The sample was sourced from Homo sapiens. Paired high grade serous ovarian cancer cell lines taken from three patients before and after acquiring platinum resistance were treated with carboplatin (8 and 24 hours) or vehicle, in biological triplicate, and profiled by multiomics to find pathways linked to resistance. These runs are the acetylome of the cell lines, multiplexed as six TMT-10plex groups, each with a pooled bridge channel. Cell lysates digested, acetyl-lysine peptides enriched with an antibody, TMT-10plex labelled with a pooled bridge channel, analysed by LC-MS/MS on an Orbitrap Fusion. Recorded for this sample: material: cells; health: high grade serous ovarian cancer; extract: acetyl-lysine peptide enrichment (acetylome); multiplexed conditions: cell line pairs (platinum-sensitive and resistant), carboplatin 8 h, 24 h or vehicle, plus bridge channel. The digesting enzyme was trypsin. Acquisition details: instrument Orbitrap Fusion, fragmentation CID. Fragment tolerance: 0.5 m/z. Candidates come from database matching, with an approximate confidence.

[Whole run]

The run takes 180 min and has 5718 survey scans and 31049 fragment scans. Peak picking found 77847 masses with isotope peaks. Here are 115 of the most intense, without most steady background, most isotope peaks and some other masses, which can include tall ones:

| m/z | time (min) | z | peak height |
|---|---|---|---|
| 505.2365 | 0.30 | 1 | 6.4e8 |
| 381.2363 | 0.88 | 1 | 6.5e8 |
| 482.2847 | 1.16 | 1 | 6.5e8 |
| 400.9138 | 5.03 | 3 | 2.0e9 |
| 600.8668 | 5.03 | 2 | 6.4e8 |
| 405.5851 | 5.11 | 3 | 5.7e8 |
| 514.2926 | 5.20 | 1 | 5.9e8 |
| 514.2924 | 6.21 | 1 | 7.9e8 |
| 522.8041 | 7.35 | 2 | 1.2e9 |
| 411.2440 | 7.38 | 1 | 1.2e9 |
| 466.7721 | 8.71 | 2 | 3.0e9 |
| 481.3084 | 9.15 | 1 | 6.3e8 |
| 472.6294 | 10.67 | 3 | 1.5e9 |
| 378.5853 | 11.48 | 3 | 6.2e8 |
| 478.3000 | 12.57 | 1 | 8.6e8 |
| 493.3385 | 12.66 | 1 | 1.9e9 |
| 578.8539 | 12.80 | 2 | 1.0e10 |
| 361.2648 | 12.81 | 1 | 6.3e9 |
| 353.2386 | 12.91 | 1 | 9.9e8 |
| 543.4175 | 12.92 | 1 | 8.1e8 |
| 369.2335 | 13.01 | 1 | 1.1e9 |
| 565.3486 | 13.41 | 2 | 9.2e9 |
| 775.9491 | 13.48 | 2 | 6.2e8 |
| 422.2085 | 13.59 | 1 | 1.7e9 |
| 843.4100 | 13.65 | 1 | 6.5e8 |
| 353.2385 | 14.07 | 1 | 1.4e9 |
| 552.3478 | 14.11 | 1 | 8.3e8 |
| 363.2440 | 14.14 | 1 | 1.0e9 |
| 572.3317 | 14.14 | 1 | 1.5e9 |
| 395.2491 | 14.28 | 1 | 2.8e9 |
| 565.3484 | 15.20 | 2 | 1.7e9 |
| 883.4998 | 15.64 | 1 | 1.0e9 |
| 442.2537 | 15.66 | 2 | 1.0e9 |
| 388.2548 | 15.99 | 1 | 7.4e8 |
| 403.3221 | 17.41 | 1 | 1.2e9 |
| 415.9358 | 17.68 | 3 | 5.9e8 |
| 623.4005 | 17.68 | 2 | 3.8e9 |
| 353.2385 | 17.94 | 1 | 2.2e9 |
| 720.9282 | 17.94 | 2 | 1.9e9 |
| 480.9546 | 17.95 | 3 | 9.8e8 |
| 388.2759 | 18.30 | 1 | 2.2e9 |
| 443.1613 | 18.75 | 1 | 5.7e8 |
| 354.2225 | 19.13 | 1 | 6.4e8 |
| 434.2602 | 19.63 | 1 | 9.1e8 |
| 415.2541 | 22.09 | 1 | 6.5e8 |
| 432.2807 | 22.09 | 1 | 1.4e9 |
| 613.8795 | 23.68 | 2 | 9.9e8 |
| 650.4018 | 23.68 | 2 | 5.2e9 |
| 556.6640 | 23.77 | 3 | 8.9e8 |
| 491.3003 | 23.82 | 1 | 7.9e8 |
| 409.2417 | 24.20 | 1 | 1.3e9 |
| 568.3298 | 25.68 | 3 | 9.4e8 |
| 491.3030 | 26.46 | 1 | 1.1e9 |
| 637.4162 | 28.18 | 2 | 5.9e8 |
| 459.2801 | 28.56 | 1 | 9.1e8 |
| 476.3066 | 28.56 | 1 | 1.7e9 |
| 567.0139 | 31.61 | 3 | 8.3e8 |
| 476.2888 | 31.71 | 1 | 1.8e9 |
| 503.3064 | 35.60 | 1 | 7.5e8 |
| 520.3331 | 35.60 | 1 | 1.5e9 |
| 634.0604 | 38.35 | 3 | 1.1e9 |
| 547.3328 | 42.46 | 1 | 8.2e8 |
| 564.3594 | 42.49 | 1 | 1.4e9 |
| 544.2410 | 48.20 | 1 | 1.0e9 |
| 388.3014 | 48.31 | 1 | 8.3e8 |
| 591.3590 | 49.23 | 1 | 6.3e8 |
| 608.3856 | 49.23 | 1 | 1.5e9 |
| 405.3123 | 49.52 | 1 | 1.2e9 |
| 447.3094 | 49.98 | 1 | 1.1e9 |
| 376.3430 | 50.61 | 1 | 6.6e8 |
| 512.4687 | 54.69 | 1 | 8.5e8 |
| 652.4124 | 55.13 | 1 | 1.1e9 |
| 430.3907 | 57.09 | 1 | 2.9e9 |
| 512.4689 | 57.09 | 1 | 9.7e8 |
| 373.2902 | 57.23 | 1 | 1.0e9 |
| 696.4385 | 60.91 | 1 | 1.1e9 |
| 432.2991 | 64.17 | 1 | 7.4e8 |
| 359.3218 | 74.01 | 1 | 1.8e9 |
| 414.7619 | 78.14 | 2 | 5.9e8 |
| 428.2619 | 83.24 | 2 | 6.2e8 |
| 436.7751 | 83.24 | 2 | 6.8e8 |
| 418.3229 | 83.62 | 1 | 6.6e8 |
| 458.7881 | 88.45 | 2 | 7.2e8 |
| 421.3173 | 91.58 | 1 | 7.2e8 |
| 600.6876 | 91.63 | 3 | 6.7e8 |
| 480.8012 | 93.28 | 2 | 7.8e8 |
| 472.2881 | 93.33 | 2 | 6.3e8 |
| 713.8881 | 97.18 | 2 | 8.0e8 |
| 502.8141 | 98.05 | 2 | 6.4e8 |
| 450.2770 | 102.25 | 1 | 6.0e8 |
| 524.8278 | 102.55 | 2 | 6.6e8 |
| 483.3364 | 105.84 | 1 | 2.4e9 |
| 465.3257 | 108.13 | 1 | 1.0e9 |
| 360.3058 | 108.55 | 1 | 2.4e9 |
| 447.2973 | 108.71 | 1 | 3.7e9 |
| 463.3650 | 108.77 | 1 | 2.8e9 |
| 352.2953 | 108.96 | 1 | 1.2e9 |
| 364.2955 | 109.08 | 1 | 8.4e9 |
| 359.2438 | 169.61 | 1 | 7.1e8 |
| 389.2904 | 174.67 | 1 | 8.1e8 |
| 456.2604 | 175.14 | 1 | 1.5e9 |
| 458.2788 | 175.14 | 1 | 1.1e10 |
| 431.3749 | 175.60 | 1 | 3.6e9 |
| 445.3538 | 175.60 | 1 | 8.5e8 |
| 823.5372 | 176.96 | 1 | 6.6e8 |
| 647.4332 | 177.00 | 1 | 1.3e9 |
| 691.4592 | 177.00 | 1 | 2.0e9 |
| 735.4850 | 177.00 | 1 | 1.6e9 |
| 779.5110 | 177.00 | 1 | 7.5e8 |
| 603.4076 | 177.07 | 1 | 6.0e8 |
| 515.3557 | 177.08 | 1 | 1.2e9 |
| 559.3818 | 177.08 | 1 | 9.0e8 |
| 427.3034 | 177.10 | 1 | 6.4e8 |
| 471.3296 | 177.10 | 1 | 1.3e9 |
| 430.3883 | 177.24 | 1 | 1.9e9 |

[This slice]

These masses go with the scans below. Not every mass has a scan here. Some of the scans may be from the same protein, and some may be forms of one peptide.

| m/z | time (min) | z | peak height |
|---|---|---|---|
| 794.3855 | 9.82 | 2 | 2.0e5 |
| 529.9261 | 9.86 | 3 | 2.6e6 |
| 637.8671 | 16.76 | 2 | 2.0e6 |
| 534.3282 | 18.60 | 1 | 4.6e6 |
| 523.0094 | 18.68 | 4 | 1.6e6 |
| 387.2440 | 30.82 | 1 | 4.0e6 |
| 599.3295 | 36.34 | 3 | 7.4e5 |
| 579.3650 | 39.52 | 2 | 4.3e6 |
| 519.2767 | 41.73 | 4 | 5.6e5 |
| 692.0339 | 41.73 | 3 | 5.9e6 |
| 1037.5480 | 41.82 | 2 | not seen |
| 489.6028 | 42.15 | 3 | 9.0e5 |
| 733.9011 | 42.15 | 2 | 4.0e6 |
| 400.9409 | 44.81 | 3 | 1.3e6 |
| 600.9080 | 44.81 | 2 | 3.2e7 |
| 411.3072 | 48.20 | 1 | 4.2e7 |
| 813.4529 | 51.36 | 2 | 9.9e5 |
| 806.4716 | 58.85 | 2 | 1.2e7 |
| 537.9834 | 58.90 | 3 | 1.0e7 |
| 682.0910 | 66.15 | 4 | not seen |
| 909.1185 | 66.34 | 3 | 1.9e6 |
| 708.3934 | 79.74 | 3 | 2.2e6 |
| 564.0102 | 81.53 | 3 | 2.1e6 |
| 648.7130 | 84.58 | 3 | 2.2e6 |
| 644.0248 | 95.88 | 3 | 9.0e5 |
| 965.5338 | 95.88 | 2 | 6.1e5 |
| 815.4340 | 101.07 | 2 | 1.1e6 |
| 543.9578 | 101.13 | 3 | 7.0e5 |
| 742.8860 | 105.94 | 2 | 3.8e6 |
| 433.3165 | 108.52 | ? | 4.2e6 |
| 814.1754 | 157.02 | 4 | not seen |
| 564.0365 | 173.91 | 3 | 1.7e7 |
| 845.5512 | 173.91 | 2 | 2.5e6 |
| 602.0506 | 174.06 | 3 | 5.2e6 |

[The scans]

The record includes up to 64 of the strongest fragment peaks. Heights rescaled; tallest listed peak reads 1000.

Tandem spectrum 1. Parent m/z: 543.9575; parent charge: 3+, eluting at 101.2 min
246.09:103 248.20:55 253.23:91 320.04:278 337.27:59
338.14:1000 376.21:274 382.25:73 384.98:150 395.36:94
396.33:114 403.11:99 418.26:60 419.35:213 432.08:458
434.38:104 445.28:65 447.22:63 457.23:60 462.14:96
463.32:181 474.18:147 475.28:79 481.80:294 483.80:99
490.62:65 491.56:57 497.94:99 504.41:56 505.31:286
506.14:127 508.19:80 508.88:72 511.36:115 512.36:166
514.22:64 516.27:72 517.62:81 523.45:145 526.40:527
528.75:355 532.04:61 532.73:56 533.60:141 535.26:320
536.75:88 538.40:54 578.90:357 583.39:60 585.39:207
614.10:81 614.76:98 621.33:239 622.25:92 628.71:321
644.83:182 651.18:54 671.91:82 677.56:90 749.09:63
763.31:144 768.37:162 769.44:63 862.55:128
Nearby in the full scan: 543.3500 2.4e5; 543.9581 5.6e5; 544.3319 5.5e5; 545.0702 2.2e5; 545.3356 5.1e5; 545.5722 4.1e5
Assignments: 526.40 = y9²⁺; 432.08 = b6²⁺; 578.90 = b8²⁺; 505.31 = b7²⁺; 621.33 = y5; 768.37 = y6; 474.18 = y4; 763.31 = b5; 862.55 = b6; 434.38 = y7²⁺; 403.11 = y3; 622.25 = y5 isotope; 508.19 = b2; 769.44 = y6 isotope; 457.23 = y4-NH3
Proposed sequence: [TMT6plex]-DYAAIVFFANNR (firm, 99%)
Source protein: Acidic fibroblast growth factor intracellular-binding protein (FIBP, O43427)

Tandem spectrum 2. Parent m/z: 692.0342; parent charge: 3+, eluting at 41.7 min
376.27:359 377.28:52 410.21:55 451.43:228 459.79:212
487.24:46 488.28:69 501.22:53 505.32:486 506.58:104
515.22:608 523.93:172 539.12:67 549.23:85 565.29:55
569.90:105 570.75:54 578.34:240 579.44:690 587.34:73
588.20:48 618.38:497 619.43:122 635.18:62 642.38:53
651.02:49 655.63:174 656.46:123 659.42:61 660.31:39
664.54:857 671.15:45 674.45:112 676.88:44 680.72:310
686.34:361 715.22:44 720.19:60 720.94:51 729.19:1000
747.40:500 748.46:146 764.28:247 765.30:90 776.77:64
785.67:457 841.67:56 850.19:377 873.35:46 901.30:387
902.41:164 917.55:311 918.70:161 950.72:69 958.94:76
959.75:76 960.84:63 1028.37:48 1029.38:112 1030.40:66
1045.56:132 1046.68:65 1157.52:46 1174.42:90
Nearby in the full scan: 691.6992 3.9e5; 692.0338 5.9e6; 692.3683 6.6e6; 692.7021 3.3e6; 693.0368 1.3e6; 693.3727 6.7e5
Assignments: 729.19 = b9²⁺; 664.54 = b8²⁺; 579.44 = b7²⁺; 515.22 = b6²⁺; 747.40 = y4; 618.38 = y3; 505.32 = y2; 785.67 = b10²⁺; 901.30 = b5; 850.19 = b11²⁺; 686.34 = parent-H2O³⁺; 376.27 = y1; 917.55 = y5; 764.28 = b4; 578.34 = y7-H2O²⁺; 451.43 = b5²⁺; 902.41 = b5 isotope; 918.70 = y5 isotope; 748.46 = y4 isotope; 1045.56 = y6; 619.43 = y3 isotope; 1029.38 = b6; 765.30 = b4 isotope; 587.34 = y7²⁺; 1030.40 = b6 isotope; 1046.68 = y6 isotope; 635.18 = b3; 377.28 = y1 isotope; 873.35 = a5; 1157.52 = b7; 487.24 = y2-H2O
Proposed sequence: [TMT6plex]-EEFEHQQK[Acetyl]ELEK[TMT6plex] (firm, 99%)
Source protein: Heat shock cognate 71 kDa protein (HSPA8, P11142)

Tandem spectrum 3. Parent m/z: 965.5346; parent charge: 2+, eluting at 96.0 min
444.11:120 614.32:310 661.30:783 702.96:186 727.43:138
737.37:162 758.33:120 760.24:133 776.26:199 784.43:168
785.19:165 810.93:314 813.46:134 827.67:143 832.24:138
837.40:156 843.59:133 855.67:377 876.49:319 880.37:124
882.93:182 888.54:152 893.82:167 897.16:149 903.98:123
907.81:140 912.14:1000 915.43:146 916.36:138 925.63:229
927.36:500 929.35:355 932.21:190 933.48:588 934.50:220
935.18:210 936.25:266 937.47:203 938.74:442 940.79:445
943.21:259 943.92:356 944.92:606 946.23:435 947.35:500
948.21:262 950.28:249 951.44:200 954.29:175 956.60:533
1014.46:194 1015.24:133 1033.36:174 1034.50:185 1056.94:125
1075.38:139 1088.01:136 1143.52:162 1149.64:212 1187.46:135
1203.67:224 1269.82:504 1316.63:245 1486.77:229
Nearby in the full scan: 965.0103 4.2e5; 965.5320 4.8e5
Assignments: 661.30 = y6; 956.60 = parent-H2O²⁺; 1269.82 = b8; 855.67 = b5; 614.32 = b3; 1316.63 = y11; 1486.77 = y12; 1203.67 = y10; 776.26 = y7; 837.40 = b5-H2O; 827.67 = a5; 1075.38 = y9; 727.43 = b4; 758.33 = y7-H2O; 444.11 = b2
Proposed sequence: [TMT6plex]-TIK[Acetyl]LQIWDTAGQER (firm, 99%)
Source protein: Ras-related protein Rab-1A (RAB1A, P62820) (or a close relative)

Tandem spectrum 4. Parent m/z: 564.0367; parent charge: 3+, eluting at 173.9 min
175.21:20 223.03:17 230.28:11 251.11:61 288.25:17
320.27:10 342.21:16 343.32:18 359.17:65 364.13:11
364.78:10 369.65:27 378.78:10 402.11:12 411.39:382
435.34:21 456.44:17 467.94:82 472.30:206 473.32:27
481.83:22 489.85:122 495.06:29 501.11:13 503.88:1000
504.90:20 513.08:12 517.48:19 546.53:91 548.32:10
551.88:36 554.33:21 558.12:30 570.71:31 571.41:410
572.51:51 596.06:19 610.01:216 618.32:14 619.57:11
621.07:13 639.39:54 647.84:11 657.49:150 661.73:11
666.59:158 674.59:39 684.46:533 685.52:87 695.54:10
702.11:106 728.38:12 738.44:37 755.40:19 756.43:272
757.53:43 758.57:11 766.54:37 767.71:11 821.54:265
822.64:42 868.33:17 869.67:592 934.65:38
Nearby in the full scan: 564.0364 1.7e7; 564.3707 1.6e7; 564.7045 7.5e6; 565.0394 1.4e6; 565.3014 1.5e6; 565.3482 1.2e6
Assignments: 503.88 = b8²⁺; 869.67 = b7; 684.46 = y6; 571.41 = y5; 411.39 = y7²⁺; 756.43 = b6; 821.54 = y7; 610.01 = b10²⁺; 472.30 = y4; 666.59 = b11²⁺; 657.49 = b5 or b11-H2O²⁺; 702.11 = b12²⁺; 685.52 = y6 isotope; 467.94 = y8²⁺; 359.17 = y3; 639.39 = b5-H2O; 572.51 = y5 isotope; 757.53 = b6 isotope; 822.64 = y7 isotope; 674.59 = y13²⁺; 934.65 = y8; 738.44 = b6-H2O; 558.12 = parent-H2O³⁺; 473.32 = y4 isotope; 435.34 = b7²⁺; 554.33 = y5-NH3; 175.21 = y1
Proposed sequence: [TMT6plex]-ILGGSVLHLVLALR (firm, 99%)
Source protein: Ubiquitin-like protein NEDD8 (NEDD8, Q15843)

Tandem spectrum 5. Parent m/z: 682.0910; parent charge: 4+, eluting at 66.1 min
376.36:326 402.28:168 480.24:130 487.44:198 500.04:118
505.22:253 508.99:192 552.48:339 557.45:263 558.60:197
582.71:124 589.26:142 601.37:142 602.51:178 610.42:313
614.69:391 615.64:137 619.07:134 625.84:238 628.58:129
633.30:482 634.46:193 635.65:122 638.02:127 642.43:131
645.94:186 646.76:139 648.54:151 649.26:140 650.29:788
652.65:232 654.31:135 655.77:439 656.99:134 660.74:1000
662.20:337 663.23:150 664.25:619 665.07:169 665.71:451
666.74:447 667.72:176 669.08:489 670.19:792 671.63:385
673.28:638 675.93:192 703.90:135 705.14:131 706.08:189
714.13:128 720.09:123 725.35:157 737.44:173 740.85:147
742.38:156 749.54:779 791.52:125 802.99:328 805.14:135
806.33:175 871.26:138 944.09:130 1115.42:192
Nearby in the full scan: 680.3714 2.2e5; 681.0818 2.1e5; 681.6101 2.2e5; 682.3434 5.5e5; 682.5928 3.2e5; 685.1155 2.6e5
Assignments: 749.54 = y11²⁺; 669.08 = y10²⁺; 633.30 = y3; 552.48 = y8²⁺; 662.20 = y15³⁺; 802.99 = b12-H2O²⁺; 376.36 = y1; 505.22 = y2; 634.46 = y3 isotope; 1115.42 = b8; 806.33 = y12²⁺; 725.35 = b5-NH3; 742.38 = b5; 871.26 = b6
Proposed sequence: [TMT6plex]-QEPGTEDEIC[Carbamidomethyl]SFSGGVK[Acetyl]QEK[TMT6plex] (firm, 99%)
Source protein: E3 ubiquitin-protein ligase TRIM33 (TRIM33, Q9UPN9)

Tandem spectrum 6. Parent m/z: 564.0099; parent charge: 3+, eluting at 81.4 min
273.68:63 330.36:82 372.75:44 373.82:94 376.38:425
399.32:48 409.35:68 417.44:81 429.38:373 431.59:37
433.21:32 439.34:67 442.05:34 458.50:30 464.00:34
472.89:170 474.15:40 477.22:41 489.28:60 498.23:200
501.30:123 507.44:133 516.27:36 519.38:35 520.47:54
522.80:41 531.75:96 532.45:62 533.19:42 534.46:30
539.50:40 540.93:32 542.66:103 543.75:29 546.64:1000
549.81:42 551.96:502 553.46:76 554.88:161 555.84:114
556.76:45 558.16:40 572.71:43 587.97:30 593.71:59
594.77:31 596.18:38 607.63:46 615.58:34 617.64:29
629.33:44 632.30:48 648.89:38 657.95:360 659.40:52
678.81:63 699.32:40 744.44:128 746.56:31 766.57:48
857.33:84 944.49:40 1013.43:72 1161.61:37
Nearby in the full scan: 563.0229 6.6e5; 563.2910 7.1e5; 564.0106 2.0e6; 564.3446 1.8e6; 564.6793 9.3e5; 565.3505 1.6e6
Assignments: 546.64 = y2; 376.38 = y1; 429.38 = b6²⁺; 657.95 = b10²⁺; 472.89 = b7²⁺; 507.44 = b8-H2O²⁺; 744.44 = b5; 373.82 = y4²⁺; 857.33 = b6; 330.36 = y3²⁺; 417.44 = y5²⁺; 659.40 = y3; 944.49 = b7; 746.56 = y4
Proposed sequence: [TMT6plex]-NETGLLSSIK[Acetyl]K[TMT6plex] (firm, 99%)
Source protein: CTD small phosphatase-like protein 2 (CTDSPL2, Q05D32)

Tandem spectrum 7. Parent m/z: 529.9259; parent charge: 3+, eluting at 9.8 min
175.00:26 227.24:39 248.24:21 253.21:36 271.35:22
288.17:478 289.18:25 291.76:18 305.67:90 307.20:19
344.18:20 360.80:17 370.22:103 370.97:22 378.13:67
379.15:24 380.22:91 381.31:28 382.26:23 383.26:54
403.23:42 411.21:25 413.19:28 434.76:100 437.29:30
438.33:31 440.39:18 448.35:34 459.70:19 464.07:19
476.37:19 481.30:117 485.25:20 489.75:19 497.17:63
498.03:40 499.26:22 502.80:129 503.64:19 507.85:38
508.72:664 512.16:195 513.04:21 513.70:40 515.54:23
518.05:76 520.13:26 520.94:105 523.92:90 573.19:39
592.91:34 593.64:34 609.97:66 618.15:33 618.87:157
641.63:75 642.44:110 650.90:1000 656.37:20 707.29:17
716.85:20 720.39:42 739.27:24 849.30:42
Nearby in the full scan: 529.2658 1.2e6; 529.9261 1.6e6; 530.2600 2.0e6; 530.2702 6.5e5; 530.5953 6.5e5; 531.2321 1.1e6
Assignments: 650.90 = b8²⁺; 508.72 = b6²⁺; 288.17 = y2; 481.30 = b2; 370.22 = b4²⁺ or y8³⁺; 434.76 = b5²⁺; 523.92 = parent-H2O³⁺; 305.67 = b3²⁺; 403.23 = y3; 720.39 = y5; 739.27 = b4; 344.18 = b1
Proposed sequence: [TMT6plex]-NHEEEM[Oxidation]K[Acetyl]DLR (firm, 99%)
Source protein: Keratin, type I cytoskeletal 10 (KRT10, P13645) (or a close relative), a common contaminant

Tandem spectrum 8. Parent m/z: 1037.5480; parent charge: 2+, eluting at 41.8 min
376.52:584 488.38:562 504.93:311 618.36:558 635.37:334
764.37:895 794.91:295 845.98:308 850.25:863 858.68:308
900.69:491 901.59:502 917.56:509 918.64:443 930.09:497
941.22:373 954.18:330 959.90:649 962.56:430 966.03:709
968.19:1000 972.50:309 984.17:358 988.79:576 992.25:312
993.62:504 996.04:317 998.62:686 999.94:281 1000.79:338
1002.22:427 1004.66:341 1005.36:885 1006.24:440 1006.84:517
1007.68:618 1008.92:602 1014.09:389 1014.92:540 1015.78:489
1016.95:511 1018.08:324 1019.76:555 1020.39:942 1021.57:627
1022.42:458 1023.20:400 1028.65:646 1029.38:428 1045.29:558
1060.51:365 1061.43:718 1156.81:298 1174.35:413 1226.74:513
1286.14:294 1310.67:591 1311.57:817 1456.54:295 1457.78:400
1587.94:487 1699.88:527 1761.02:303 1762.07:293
Same neutral mass as scan 2, at another charge and at about the same time. Shared peaks include scan 2's b3, b4, b5, b6, y3, y5 and y6.
Assignments: 764.37 = b4; 1028.65 = parent-H2O²⁺; 1310.67 = y8; 488.38 = b2; 618.36 = y3; 1045.29 = y6; 917.56 = y5; 901.59 = b5; 1029.38 = b6; 635.37 = b3; 858.68 = y11²⁺; 1156.81 = y7-NH3; 1456.54 = b9
Proposed sequence: [TMT6plex]-EEFEHQQK[Acetyl]ELEK[TMT6plex] (firm, 99%)
Source protein: Heat shock cognate 71 kDa protein (HSPA8, P11142)

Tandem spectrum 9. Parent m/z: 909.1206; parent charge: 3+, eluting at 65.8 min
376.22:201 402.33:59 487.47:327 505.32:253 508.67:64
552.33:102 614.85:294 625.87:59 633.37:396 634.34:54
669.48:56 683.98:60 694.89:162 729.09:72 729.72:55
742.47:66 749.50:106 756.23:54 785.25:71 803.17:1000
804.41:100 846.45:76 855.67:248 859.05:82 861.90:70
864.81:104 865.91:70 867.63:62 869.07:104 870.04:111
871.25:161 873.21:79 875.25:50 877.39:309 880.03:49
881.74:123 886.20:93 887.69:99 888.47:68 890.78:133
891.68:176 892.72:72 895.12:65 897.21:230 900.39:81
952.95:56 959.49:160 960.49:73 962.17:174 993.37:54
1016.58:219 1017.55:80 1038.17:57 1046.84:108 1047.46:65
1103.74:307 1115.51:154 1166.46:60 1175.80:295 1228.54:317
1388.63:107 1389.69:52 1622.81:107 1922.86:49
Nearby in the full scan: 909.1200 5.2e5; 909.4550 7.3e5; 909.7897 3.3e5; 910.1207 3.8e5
Same neutral mass as scan 5, at another charge and at about the same time. Shared peaks include that scan's b5, b8, y1, y2, y3, y8²⁺, y10²⁺ and y11²⁺.
Assignments: 803.17 = b12-H2O²⁺; 633.37 = y3; 1228.54 = b9; 1103.74 = y8; 1175.80 = b19²⁺ or y19-H2O²⁺; 614.85 = b9²⁺; 505.32 = y2; 855.67 = b13²⁺; 1016.58 = y7; 376.22 = y1; 962.17 = b16²⁺; 694.89 = b10²⁺; 959.49 = y6; 1115.51 = b8; 1046.84 = b17²⁺; 1622.81 = b12; 1388.63 = b10; 749.50 = y11²⁺; 552.33 = y8²⁺; 1017.55 = y7 isotope; 846.45 = b13-H2O²⁺; 960.49 = y6 isotope; 742.47 = b5; 1166.46 = b19-H2O²⁺; 402.33 = y4²⁺; 625.87 = y9²⁺; 1038.17 = b17-H2O²⁺; 669.48 = y10²⁺; 952.95 = b16-H2O²⁺; 634.34 = y3 isotope; 1389.69 = b10 isotope; 1922.86 = b16
Proposed sequence: [TMT6plex]-QEPGTEDEIC[Carbamidomethyl]SFSGGVK[Acetyl]QEK[TMT6plex] (firm, 99%)
Source protein: E3 ubiquitin-protein ligase TRIM33 (TRIM33, Q9UPN9)

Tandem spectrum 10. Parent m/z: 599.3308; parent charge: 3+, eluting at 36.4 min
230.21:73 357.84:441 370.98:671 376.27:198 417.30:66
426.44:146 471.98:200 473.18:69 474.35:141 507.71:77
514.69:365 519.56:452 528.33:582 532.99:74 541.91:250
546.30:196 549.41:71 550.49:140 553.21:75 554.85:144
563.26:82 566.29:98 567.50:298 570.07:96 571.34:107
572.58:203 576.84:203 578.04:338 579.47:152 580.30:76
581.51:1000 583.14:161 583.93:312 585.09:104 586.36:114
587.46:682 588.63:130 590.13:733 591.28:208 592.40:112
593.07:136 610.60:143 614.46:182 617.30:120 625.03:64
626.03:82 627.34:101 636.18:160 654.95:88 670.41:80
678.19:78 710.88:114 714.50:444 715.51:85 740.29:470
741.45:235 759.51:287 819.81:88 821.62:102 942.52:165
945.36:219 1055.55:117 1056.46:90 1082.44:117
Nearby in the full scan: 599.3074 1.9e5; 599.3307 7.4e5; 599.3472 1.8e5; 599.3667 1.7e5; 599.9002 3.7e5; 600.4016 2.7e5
Assignments: 581.51 = b8-H2O²⁺; 590.13 = b8²⁺; 528.33 = y2-H2O; 519.56 = y7²⁺; 714.50 = y4; 357.84 = y4²⁺; 759.51 = b4; 541.91 = b7²⁺; 945.36 = b6; 576.84 = y8²⁺; 376.27 = y1; 546.30 = y2; 426.44 = y5²⁺; 617.30 = y3; 1082.44 = b7; 710.88 = b10²⁺; 715.51 = y4 isotope; 626.03 = b9²⁺; 532.99 = b7-H2O²⁺; 417.30 = y5-H2O²⁺
Proposed sequence: [TMT6plex]-VWEDGEHPAK[Acetyl]K[TMT6plex] (fair, 80%); other (speculative, 20%)
Source protein: Pseudouridylate synthase 1 homolog (PUS1, Q9Y606), if the peptide is right

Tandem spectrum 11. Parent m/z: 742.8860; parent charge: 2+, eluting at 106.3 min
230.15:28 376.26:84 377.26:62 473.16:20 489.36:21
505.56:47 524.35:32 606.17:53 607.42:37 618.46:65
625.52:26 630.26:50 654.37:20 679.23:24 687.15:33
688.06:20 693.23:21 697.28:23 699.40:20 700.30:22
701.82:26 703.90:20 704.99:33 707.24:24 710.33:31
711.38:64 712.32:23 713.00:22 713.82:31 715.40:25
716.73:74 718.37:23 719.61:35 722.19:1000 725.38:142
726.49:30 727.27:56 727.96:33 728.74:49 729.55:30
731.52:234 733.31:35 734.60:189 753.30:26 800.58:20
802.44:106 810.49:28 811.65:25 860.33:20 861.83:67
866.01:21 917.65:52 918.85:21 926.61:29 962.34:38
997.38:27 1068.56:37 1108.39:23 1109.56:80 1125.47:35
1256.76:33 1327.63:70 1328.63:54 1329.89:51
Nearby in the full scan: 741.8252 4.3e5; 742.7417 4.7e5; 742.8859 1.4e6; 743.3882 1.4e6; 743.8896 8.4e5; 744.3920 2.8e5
Assignments: 725.38 = a4; 607.42 = b3-H2O; 524.35 = b2; 810.49 = b5; 753.30 = b4; 625.52 = b3; 715.40 = y6-NH3; 1108.39 = y9; 489.36 = y4; 860.33 = y7
Proposed sequence: [TMT6plex]-FFTQGWAGWR (good, 90%)
Source protein: A-kinase anchor protein 12 (AKAP12, Q02952)

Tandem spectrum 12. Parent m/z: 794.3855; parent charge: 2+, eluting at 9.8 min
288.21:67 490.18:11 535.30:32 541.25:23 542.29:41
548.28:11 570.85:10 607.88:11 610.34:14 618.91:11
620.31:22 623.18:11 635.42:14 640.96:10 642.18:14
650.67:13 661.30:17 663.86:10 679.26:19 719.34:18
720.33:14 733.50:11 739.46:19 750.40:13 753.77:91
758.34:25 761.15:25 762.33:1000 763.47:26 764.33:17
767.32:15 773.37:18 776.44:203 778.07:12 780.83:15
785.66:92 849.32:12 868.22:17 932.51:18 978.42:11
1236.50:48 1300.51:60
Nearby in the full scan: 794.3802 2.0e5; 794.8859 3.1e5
Assignments: 785.66 = parent-H2O²⁺; 288.21 = y2; 1300.51 = b8
Proposed sequence: [TMT6plex]-NHEEEM[Oxidation]K[Acetyl]DLR (good, 90%)
Source protein: Keratin, type I cytoskeletal 10 (KRT10, P13645) (or a close relative), a common contaminant

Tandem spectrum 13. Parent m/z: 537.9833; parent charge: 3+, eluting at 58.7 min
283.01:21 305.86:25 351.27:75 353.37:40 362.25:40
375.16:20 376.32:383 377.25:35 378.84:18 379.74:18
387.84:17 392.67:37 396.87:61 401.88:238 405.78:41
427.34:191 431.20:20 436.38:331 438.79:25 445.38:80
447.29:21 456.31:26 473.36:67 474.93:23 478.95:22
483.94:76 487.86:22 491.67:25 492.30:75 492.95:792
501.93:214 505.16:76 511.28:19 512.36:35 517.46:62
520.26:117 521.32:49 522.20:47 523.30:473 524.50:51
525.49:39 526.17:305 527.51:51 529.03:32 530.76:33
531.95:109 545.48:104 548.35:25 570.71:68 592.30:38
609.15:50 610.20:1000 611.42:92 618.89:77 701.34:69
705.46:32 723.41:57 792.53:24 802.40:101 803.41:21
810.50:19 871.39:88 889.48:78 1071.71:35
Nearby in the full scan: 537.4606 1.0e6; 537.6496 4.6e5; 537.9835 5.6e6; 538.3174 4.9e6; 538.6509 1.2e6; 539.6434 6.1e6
Assignments: 610.20 = y3; 492.95 = b7-H2O²⁺; 523.30 = y2; 376.32 = y1; 436.38 = b6-H2O²⁺; 401.88 = b5²⁺; 501.93 = b7²⁺; 531.95 = parent-H2O³⁺; 545.48 = b8²⁺; 802.40 = b5; 871.39 = b6-H2O; 445.38 = b6²⁺; 889.48 = b6; 618.89 = b9²⁺; 701.34 = b4; 723.41 = y4; 405.78 = y5²⁺; 592.30 = y3-H2O; 377.25 = y1 isotope; 705.46 = y4-H2O; 456.31 = y6²⁺; 803.41 = b5 isotope; 810.50 = y5
Proposed sequence: [TMT6plex]-TAEK[Acetyl]TSLSFK[TMT6plex] (firm, 99%)
Source protein: E3 ubiquitin-protein ligase TRIM33 (TRIM33, Q9UPN9)

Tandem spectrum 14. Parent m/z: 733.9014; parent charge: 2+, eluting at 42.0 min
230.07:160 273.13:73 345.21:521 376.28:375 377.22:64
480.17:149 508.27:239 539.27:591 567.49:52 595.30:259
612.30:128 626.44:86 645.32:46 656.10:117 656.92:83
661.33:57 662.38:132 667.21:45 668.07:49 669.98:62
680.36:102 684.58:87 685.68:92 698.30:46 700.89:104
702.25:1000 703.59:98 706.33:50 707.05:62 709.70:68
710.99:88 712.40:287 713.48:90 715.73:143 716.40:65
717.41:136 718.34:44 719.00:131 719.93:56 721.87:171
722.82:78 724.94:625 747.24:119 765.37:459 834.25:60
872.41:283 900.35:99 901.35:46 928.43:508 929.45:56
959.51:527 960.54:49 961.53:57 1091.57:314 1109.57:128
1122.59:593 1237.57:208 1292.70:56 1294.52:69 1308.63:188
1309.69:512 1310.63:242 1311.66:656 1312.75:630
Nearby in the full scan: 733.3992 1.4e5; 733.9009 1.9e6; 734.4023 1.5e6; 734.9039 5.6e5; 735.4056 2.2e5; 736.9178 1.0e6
Assignments: 702.25 = y3; 724.94 = parent-H2O²⁺; 1122.59 = y6; 539.27 = y2; 959.51 = y5; 345.21 = b1; 928.43 = b5; 765.37 = b4; 376.28 = y1; 1091.57 = b6; 872.41 = y4; 595.30 = b3; 508.27 = b2; 480.17 = a2 or y5²⁺; 377.22 = y1 isotope; 929.45 = b5 isotope; 960.54 = y5 isotope
Proposed sequence: [TMT6plex]-DYSK[Acetyl]YYK[TMT6plex] (firm, 99%)
Source protein: Keratin, type I cytoskeletal 10 (KRT10, P13645) (or a close relative), a common contaminant

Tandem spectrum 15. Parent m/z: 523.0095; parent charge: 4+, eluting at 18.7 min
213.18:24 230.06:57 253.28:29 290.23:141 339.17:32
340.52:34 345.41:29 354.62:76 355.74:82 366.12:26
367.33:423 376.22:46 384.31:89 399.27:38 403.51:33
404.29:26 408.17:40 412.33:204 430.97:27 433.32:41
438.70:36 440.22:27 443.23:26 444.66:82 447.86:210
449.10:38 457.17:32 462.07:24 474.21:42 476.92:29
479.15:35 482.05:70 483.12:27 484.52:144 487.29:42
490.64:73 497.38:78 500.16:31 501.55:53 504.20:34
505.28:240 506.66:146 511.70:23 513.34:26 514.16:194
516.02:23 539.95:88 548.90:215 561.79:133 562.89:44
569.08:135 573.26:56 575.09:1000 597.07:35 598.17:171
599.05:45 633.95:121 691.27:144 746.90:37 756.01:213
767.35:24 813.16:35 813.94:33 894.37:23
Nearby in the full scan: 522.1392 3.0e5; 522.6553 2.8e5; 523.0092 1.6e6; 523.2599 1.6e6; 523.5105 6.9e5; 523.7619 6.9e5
Assignments: 575.09 = y15³⁺; 367.33 = b1; 548.90 = y9²⁺; 756.01 = y13²⁺; 447.86 = b6²⁺; 412.33 = b5²⁺; 598.17 = y10²⁺; 691.27 = y12²⁺; 484.52 = y8²⁺; 290.23 = b3²⁺; 561.79 = b8²⁺; 633.95 = y11²⁺; 384.31 = y6²⁺; 539.95 = y9-H2O²⁺; 355.74 = y5²⁺; 573.26 = y4; 767.35 = y6; 894.37 = b6
Proposed sequence: [TMT6plex]-HPDEDAVEAEGHEVK[Acetyl]R (firm, 99%)
Source protein: Serine/threonine-protein phosphatase 4 regulatory subunit 2 (PPP4R2, Q9NY27)

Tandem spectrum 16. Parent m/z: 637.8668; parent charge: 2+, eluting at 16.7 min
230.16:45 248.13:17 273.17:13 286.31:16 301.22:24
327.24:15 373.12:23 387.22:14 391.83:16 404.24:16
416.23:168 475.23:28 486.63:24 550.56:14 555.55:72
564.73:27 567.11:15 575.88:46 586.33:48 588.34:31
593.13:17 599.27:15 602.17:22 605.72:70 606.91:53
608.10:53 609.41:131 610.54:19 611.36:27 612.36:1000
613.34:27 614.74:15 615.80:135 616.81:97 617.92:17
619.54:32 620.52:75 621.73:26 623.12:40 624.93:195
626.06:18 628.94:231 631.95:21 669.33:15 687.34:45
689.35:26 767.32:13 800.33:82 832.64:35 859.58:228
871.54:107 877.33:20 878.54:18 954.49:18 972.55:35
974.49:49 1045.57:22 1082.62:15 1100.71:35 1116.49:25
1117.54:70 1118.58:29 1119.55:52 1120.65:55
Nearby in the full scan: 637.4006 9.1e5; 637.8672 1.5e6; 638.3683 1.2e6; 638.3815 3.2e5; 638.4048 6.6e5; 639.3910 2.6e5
Assignments: 628.94 = parent-H2O²⁺; 859.58 = y7; 416.23 = b2; 871.54 = b6; 800.33 = b5; 974.49 = y8; 586.33 = b3; 687.34 = b4; 972.55 = b7; 1100.71 = b8; 588.34 = y5; 475.23 = y4; 689.35 = y6; 301.22 = b1; 404.24 = y3; 1082.62 = b8-H2O
Proposed sequence: [TMT6plex]-ADK[Acetyl]TLATQR (firm, 99%)
Source protein: Bromodomain adjacent to zinc finger domain protein 2A (BAZ2A, Q9UIF9)

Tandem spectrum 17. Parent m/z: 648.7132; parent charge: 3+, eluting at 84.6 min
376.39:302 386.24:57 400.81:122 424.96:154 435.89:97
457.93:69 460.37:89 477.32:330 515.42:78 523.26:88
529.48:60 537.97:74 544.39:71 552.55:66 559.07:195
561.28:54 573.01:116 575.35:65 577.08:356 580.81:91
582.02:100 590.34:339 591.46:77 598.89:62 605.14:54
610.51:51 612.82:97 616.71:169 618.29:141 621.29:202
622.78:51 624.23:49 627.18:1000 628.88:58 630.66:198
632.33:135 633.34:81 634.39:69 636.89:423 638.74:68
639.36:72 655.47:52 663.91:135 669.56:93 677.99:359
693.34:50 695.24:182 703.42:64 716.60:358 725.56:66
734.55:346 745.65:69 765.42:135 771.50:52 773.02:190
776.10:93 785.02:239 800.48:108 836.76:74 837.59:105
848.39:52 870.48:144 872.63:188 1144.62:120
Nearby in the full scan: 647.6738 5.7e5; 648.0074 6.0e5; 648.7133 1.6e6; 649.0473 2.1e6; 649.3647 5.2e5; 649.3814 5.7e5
Assignments: 677.99 = b9²⁺; 734.55 = b10²⁺; 590.34 = y3; 477.32 = y2; 376.39 = y1; 621.29 = b8²⁺; 870.48 = b5; 400.81 = y5²⁺; 1144.62 = b7; 573.01 = b7²⁺; 800.48 = y5; 612.82 = b8-NH3²⁺ or b8-H2O²⁺; 435.89 = b5²⁺; 776.10 = b11-H2O²⁺; 460.37 = y2-NH3; 591.46 = y3 isotope; 537.97 = y7²⁺; 457.93 = y6²⁺; 703.42 = y4; 386.24 = b4²⁺; 771.50 = b4
Proposed sequence: [TMT6plex]-ELEK[Acetyl]VC[Carbamidomethyl]NPIITK[TMT6plex] (firm, 99%)
Source protein: Heat shock cognate 71 kDa protein (HSPA8, P11142)

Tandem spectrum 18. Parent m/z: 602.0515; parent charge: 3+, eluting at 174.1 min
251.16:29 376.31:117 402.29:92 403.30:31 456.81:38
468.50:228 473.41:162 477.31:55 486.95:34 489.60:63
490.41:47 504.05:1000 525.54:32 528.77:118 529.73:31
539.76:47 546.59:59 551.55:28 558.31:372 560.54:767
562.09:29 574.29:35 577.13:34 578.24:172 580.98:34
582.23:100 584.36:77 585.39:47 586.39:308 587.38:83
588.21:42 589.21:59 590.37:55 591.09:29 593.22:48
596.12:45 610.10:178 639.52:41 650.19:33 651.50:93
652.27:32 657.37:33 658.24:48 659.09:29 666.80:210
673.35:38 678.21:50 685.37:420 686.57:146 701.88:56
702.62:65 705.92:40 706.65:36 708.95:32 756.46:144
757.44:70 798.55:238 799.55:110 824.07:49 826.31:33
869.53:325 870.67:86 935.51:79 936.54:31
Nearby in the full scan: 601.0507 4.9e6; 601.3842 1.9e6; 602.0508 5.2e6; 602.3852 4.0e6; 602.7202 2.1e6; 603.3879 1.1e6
Against scan 4, this peptide measures about 114.04 Da heavier. Shared peaks include scan 4's b6, b7, b8²⁺ and b10²⁺. Shifted by that mass: that scan's y3 to 473.41 (y5 here), y4 to 586.39 (y6 here), y5 to 685.37 (y7 here), y6 to 798.55 (y8 here), y7 to 935.51 (y9 here).
Assignments: 504.05 = b8²⁺; 560.54 = b9²⁺; 685.37 = y7; 558.31 = b14³⁺; 869.53 = b7; 586.39 = y6; 798.55 = y8; 468.50 = y9²⁺; 610.10 = b10²⁺; 473.41 = y5; 686.57 = y7 isotope; 756.46 = b6; 799.55 = y8 isotope; 402.29 = y4; 870.67 = b7 isotope; 587.38 = y6 isotope; 935.51 = y9; 757.44 = b6 isotope; 657.37 = b5; 403.30 = y4 isotope; 936.54 = y9 isotope
Proposed sequence: [TMT6plex]-ILGGSVLHLVLALRGG (firm, 99%)
Source protein: Ubiquitin-like protein NEDD8 (NEDD8, Q15843)

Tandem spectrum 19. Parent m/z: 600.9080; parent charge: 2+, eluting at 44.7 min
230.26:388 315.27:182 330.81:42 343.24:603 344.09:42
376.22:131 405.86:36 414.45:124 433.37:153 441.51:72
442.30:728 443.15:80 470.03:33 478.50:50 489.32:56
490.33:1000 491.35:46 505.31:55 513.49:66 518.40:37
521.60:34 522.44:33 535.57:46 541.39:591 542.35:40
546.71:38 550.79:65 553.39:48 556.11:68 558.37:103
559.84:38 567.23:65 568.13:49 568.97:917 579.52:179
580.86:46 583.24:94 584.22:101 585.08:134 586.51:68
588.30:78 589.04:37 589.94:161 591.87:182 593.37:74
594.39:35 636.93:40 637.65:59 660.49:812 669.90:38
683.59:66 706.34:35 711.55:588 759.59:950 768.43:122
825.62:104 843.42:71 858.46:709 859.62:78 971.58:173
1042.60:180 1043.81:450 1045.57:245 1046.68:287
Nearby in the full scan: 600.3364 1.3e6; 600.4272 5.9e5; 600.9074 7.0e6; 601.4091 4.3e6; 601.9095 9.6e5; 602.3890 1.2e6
Assignments: 490.33 = y3; 759.59 = y5; 660.49 = y4; 442.30 = b2; 858.46 = y6; 343.24 = b1; 541.39 = b3; 711.55 = b4; 315.27 = a1; 591.87 = parent-H2O²⁺; 433.37 = y2; 376.22 = y1; 414.45 = a2; 768.43 = b5; 825.62 = b6; 443.15 = b2 isotope; 859.62 = y6 isotope; 513.49 = a3; 491.35 = y3 isotope; 330.81 = y4²⁺; 542.35 = b3 isotope
Proposed sequence: [TMT6plex]-LVVK[Acetyl]GGK[TMT6plex] (firm, 99%)
Source protein: Large ribosomal subunit protein eL22 (RPL22, P35268)

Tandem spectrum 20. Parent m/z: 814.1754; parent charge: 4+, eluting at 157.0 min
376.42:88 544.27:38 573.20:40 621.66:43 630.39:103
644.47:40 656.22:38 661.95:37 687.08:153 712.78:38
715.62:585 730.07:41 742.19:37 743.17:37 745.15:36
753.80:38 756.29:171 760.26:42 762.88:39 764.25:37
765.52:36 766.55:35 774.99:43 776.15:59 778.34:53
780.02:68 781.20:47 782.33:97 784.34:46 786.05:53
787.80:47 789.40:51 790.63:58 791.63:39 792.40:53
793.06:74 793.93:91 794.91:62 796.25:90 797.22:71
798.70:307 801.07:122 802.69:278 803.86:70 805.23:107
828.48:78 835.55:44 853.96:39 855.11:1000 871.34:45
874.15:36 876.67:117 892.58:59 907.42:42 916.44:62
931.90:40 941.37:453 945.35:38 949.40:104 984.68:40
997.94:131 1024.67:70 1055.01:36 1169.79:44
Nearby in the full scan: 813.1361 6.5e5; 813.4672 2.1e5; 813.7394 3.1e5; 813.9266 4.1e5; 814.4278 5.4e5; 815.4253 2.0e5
Assignments: 941.37 = y15²⁺; 756.29 = y12²⁺; 687.08 = b10²⁺; 997.94 = y16²⁺; 876.67 = y14²⁺; 630.39 = b9²⁺
Proposed sequence: [TMT6plex]-ELTTEIDNNIEQISSYK[Acetyl]SEITELRR as its M+1 isotope (tentative, 45%); [TMT6plex]-ELTTEIDNNIEQ[Deamidated]ISSYK[Acetyl]SEITELRR (speculative, 5%); other (tentative, 50%)
Either deamidation, or the instrument picked a heavier isotope.
Source protein: Keratin, type I cytoskeletal 10 (KRT10, P13645) (or a close relative), a common contaminant, if the peptide is right

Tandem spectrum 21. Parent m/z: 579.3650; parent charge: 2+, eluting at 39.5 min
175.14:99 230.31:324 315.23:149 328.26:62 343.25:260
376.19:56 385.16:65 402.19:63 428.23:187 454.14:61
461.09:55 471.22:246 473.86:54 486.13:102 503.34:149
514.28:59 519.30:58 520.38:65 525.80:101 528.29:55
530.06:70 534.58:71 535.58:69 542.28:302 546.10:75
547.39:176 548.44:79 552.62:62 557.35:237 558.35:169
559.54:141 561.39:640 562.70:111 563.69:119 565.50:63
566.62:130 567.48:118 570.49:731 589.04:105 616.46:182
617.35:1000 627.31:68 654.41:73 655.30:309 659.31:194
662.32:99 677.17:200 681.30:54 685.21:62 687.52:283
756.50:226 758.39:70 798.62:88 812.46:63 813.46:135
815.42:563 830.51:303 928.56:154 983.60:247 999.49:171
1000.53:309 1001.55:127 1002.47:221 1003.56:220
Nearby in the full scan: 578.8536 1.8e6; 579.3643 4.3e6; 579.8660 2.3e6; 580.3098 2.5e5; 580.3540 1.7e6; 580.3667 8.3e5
Assignments: 570.49 = parent-H2O²⁺; 815.42 = y7; 655.30 = b4; 542.28 = b3; 687.52 = y6; 343.25 = b1; 983.60 = b7; 471.22 = b2; 756.50 = b5; 616.46 = y5; 503.34 = y4; 315.23 = a1; 813.46 = b6; 175.14 = y1; 385.16 = y3-NH3; 402.19 = y3; 328.26 = y2-NH3; 454.14 = b2-NH3; 514.28 = a3
Proposed sequence: [TMT6plex]-IQAITGK[Acetyl]R (firm, 99%)
Source protein: Bromodomain adjacent to zinc finger domain protein 2A (BAZ2A, Q9UIF9)

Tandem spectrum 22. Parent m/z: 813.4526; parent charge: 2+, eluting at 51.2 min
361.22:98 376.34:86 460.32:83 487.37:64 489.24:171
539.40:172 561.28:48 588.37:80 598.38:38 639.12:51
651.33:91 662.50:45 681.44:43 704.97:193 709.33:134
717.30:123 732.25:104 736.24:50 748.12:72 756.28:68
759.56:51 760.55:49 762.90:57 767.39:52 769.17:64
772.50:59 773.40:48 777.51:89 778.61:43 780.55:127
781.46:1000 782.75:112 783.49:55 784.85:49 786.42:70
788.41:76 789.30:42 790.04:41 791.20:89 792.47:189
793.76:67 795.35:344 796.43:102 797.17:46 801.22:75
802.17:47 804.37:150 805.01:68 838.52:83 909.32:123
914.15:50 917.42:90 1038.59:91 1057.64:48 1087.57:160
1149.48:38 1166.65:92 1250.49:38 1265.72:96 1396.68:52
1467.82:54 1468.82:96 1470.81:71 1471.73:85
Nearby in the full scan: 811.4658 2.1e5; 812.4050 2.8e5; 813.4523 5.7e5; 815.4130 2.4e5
Assignments: 539.40 = y2; 1087.57 = b7; 804.37 = parent-H2O²⁺; 709.33 = y3; 909.32 = y5; 717.30 = b4; 361.22 = b1; 1265.72 = y8; 1166.65 = y7; 1038.59 = y6; 917.42 = b6; 376.34 = y1; 460.32 = b2; 838.52 = y4; 588.37 = b3; 788.41 = b5; 789.30 = b5 isotope; 1250.49 = b8
Proposed sequence: [TMT6plex]-MVQEAEK[Acetyl]YK[TMT6plex] (firm, 99%)
Source protein: Heat shock cognate 71 kDa protein (HSPA8, P11142) (or a close relative)

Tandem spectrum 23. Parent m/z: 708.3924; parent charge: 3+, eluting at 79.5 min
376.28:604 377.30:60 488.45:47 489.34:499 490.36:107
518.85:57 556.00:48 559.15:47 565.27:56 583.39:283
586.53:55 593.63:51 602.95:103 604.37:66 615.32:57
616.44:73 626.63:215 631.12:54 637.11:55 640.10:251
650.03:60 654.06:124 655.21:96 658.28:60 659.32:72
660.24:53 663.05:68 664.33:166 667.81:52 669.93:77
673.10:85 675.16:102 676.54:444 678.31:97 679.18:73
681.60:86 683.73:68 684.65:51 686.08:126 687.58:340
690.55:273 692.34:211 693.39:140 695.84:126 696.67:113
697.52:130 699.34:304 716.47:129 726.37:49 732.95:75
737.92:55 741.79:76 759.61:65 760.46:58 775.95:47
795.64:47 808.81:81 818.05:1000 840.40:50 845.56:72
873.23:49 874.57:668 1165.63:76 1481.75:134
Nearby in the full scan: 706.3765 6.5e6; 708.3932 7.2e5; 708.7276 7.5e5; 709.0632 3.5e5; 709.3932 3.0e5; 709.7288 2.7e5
Assignments: 818.05 = b12²⁺; 874.57 = b13²⁺; 376.28 = y1; 489.34 = y2; 583.39 = b8²⁺; 640.10 = b9²⁺; 716.47 = y4; 490.36 = y2 isotope; 808.81 = b12-H2O²⁺; 1165.63 = b8; 732.95 = b11²⁺; 659.32 = y3; 845.56 = y5; 377.30 = y1 isotope; 518.85 = b7²⁺; 726.37 = y10²⁺
Proposed sequence: [TMT6plex]-ALEESNYELEGK[Acetyl]IK[TMT6plex] (firm, 99%)
Source protein: Keratin, type I cytoskeletal 10 (KRT10, P13645) (or a close relative), a common contaminant

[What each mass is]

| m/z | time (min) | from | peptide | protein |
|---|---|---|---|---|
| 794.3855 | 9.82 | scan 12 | [TMT6plex]-NHEEEM[Oxidation]K[Acetyl]DLR | KRT10 (or a close relative), a contaminant |
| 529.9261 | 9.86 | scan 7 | [TMT6plex]-NHEEEM[Oxidation]K[Acetyl]DLR | KRT10 (or a close relative), a contaminant |
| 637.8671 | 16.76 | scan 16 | [TMT6plex]-ADK[Acetyl]TLATQR | BAZ2A |
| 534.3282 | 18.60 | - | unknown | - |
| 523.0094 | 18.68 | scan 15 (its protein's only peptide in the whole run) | [TMT6plex]-HPDEDAVEAEGHEVK[Acetyl]R | PPP4R2 (rests on one peptide) |
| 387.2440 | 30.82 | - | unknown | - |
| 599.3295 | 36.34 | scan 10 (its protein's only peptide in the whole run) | [TMT6plex]-VWEDGEHPAK[Acetyl]K[TMT6plex] (uncertain) | PUS1, if the peptide is right (rests on one peptide) |
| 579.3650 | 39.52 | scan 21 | [TMT6plex]-IQAITGK[Acetyl]R | BAZ2A |
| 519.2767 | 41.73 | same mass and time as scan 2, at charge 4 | [TMT6plex]-EEFEHQQK[Acetyl]ELEK[TMT6plex] | HSPA8 |
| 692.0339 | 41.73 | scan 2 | [TMT6plex]-EEFEHQQK[Acetyl]ELEK[TMT6plex] | HSPA8 |
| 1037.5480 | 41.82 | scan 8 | [TMT6plex]-EEFEHQQK[Acetyl]ELEK[TMT6plex] | HSPA8 |
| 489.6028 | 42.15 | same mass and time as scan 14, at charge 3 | [TMT6plex]-DYSK[Acetyl]YYK[TMT6plex] | KRT10 (or a close relative), a contaminant |
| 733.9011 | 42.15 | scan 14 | [TMT6plex]-DYSK[Acetyl]YYK[TMT6plex] | KRT10 (or a close relative), a contaminant |
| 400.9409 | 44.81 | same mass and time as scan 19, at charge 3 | [TMT6plex]-LVVK[Acetyl]GGK[TMT6plex] | RPL22 |
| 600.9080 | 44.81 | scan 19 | [TMT6plex]-LVVK[Acetyl]GGK[TMT6plex] | RPL22 |
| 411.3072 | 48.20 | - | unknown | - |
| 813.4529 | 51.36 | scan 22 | [TMT6plex]-MVQEAEK[Acetyl]YK[TMT6plex] | HSPA8 (or a close relative) |
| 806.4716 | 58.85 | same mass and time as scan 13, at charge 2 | [TMT6plex]-TAEK[Acetyl]TSLSFK[TMT6plex] | TRIM33 |
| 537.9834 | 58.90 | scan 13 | [TMT6plex]-TAEK[Acetyl]TSLSFK[TMT6plex] | TRIM33 |
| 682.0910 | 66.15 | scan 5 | [TMT6plex]-QEPGTEDEIC[Carbamidomethyl]SFSGGVK[Acetyl]QEK[TMT6plex] | TRIM33 |
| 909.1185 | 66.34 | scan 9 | [TMT6plex]-QEPGTEDEIC[Carbamidomethyl]SFSGGVK[Acetyl]QEK[TMT6plex] | TRIM33 |
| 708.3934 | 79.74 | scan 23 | [TMT6plex]-ALEESNYELEGK[Acetyl]IK[TMT6plex] | KRT10 (or a close relative), a contaminant |
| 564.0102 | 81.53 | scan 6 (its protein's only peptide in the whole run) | [TMT6plex]-NETGLLSSIK[Acetyl]K[TMT6plex] | CTDSPL2 (rests on one peptide) |
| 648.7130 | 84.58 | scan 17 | [TMT6plex]-ELEK[Acetyl]VC[Carbamidomethyl]NPIITK[TMT6plex] | HSPA8 |
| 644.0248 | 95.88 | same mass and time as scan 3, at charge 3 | [TMT6plex]-TIK[Acetyl]LQIWDTAGQER | RAB1A (or a close relative) |
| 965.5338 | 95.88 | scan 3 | [TMT6plex]-TIK[Acetyl]LQIWDTAGQER | RAB1A (or a close relative) |
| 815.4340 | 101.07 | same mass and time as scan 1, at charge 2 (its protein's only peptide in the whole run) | [TMT6plex]-DYAAIVFFANNR | FIBP (rests on one peptide) |
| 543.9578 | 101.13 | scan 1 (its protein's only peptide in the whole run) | [TMT6plex]-DYAAIVFFANNR | FIBP (rests on one peptide) |
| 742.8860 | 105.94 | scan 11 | [TMT6plex]-FFTQGWAGWR | AKAP12 |
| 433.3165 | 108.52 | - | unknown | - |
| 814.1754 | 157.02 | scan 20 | [TMT6plex]-ELTTEIDNNIEQISSYK[Acetyl]SEITELRR as its M+1 isotope (only a guess) | KRT10 (or a close relative), a contaminant, if the peptide is right |
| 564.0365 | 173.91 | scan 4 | [TMT6plex]-ILGGSVLHLVLALR | NEDD8 |
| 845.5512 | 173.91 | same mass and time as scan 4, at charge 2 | [TMT6plex]-ILGGSVLHLVLALR | NEDD8 |
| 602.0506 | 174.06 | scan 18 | [TMT6plex]-ILGGSVLHLVLALRGG | NEDD8 |

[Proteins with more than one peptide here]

- Scans 2, 8, 17 and 22: 3 peptides of Heat shock cognate 71 kDa protein (HSPA8, P11142). These scans cover residues 518-526 and 590-609 of its 646 residues. 1 of the peptides could also come from a close relative.
- Scans 4 and 18: 2 peptides of Ubiquitin-like protein NEDD8 (NEDD8, Q15843). These scans cover residues 61-76 of its 81 residues.
- Scans 5, 9 and 13: 2 peptides of E3 ubiquitin-protein ligase TRIM33 (TRIM33, Q9UPN9). These scans cover residues 760-769 and 777-796 of its 1127 residues.
- Scans 7, 12, 14 and 23: 3 peptides of Keratin, type I cytoskeletal 10 (KRT10, P13645), a common contaminant. These scans cover residues 166-179, 195-201 and 286-295 of its 584 residues. Scan 20 may belong here too.
- Scans 16 and 21: 2 peptides of Bromodomain adjacent to zinc finger domain protein 2A (BAZ2A, Q9UIF9). These scans cover residues 645-652 and 797-805 of its 1905 residues.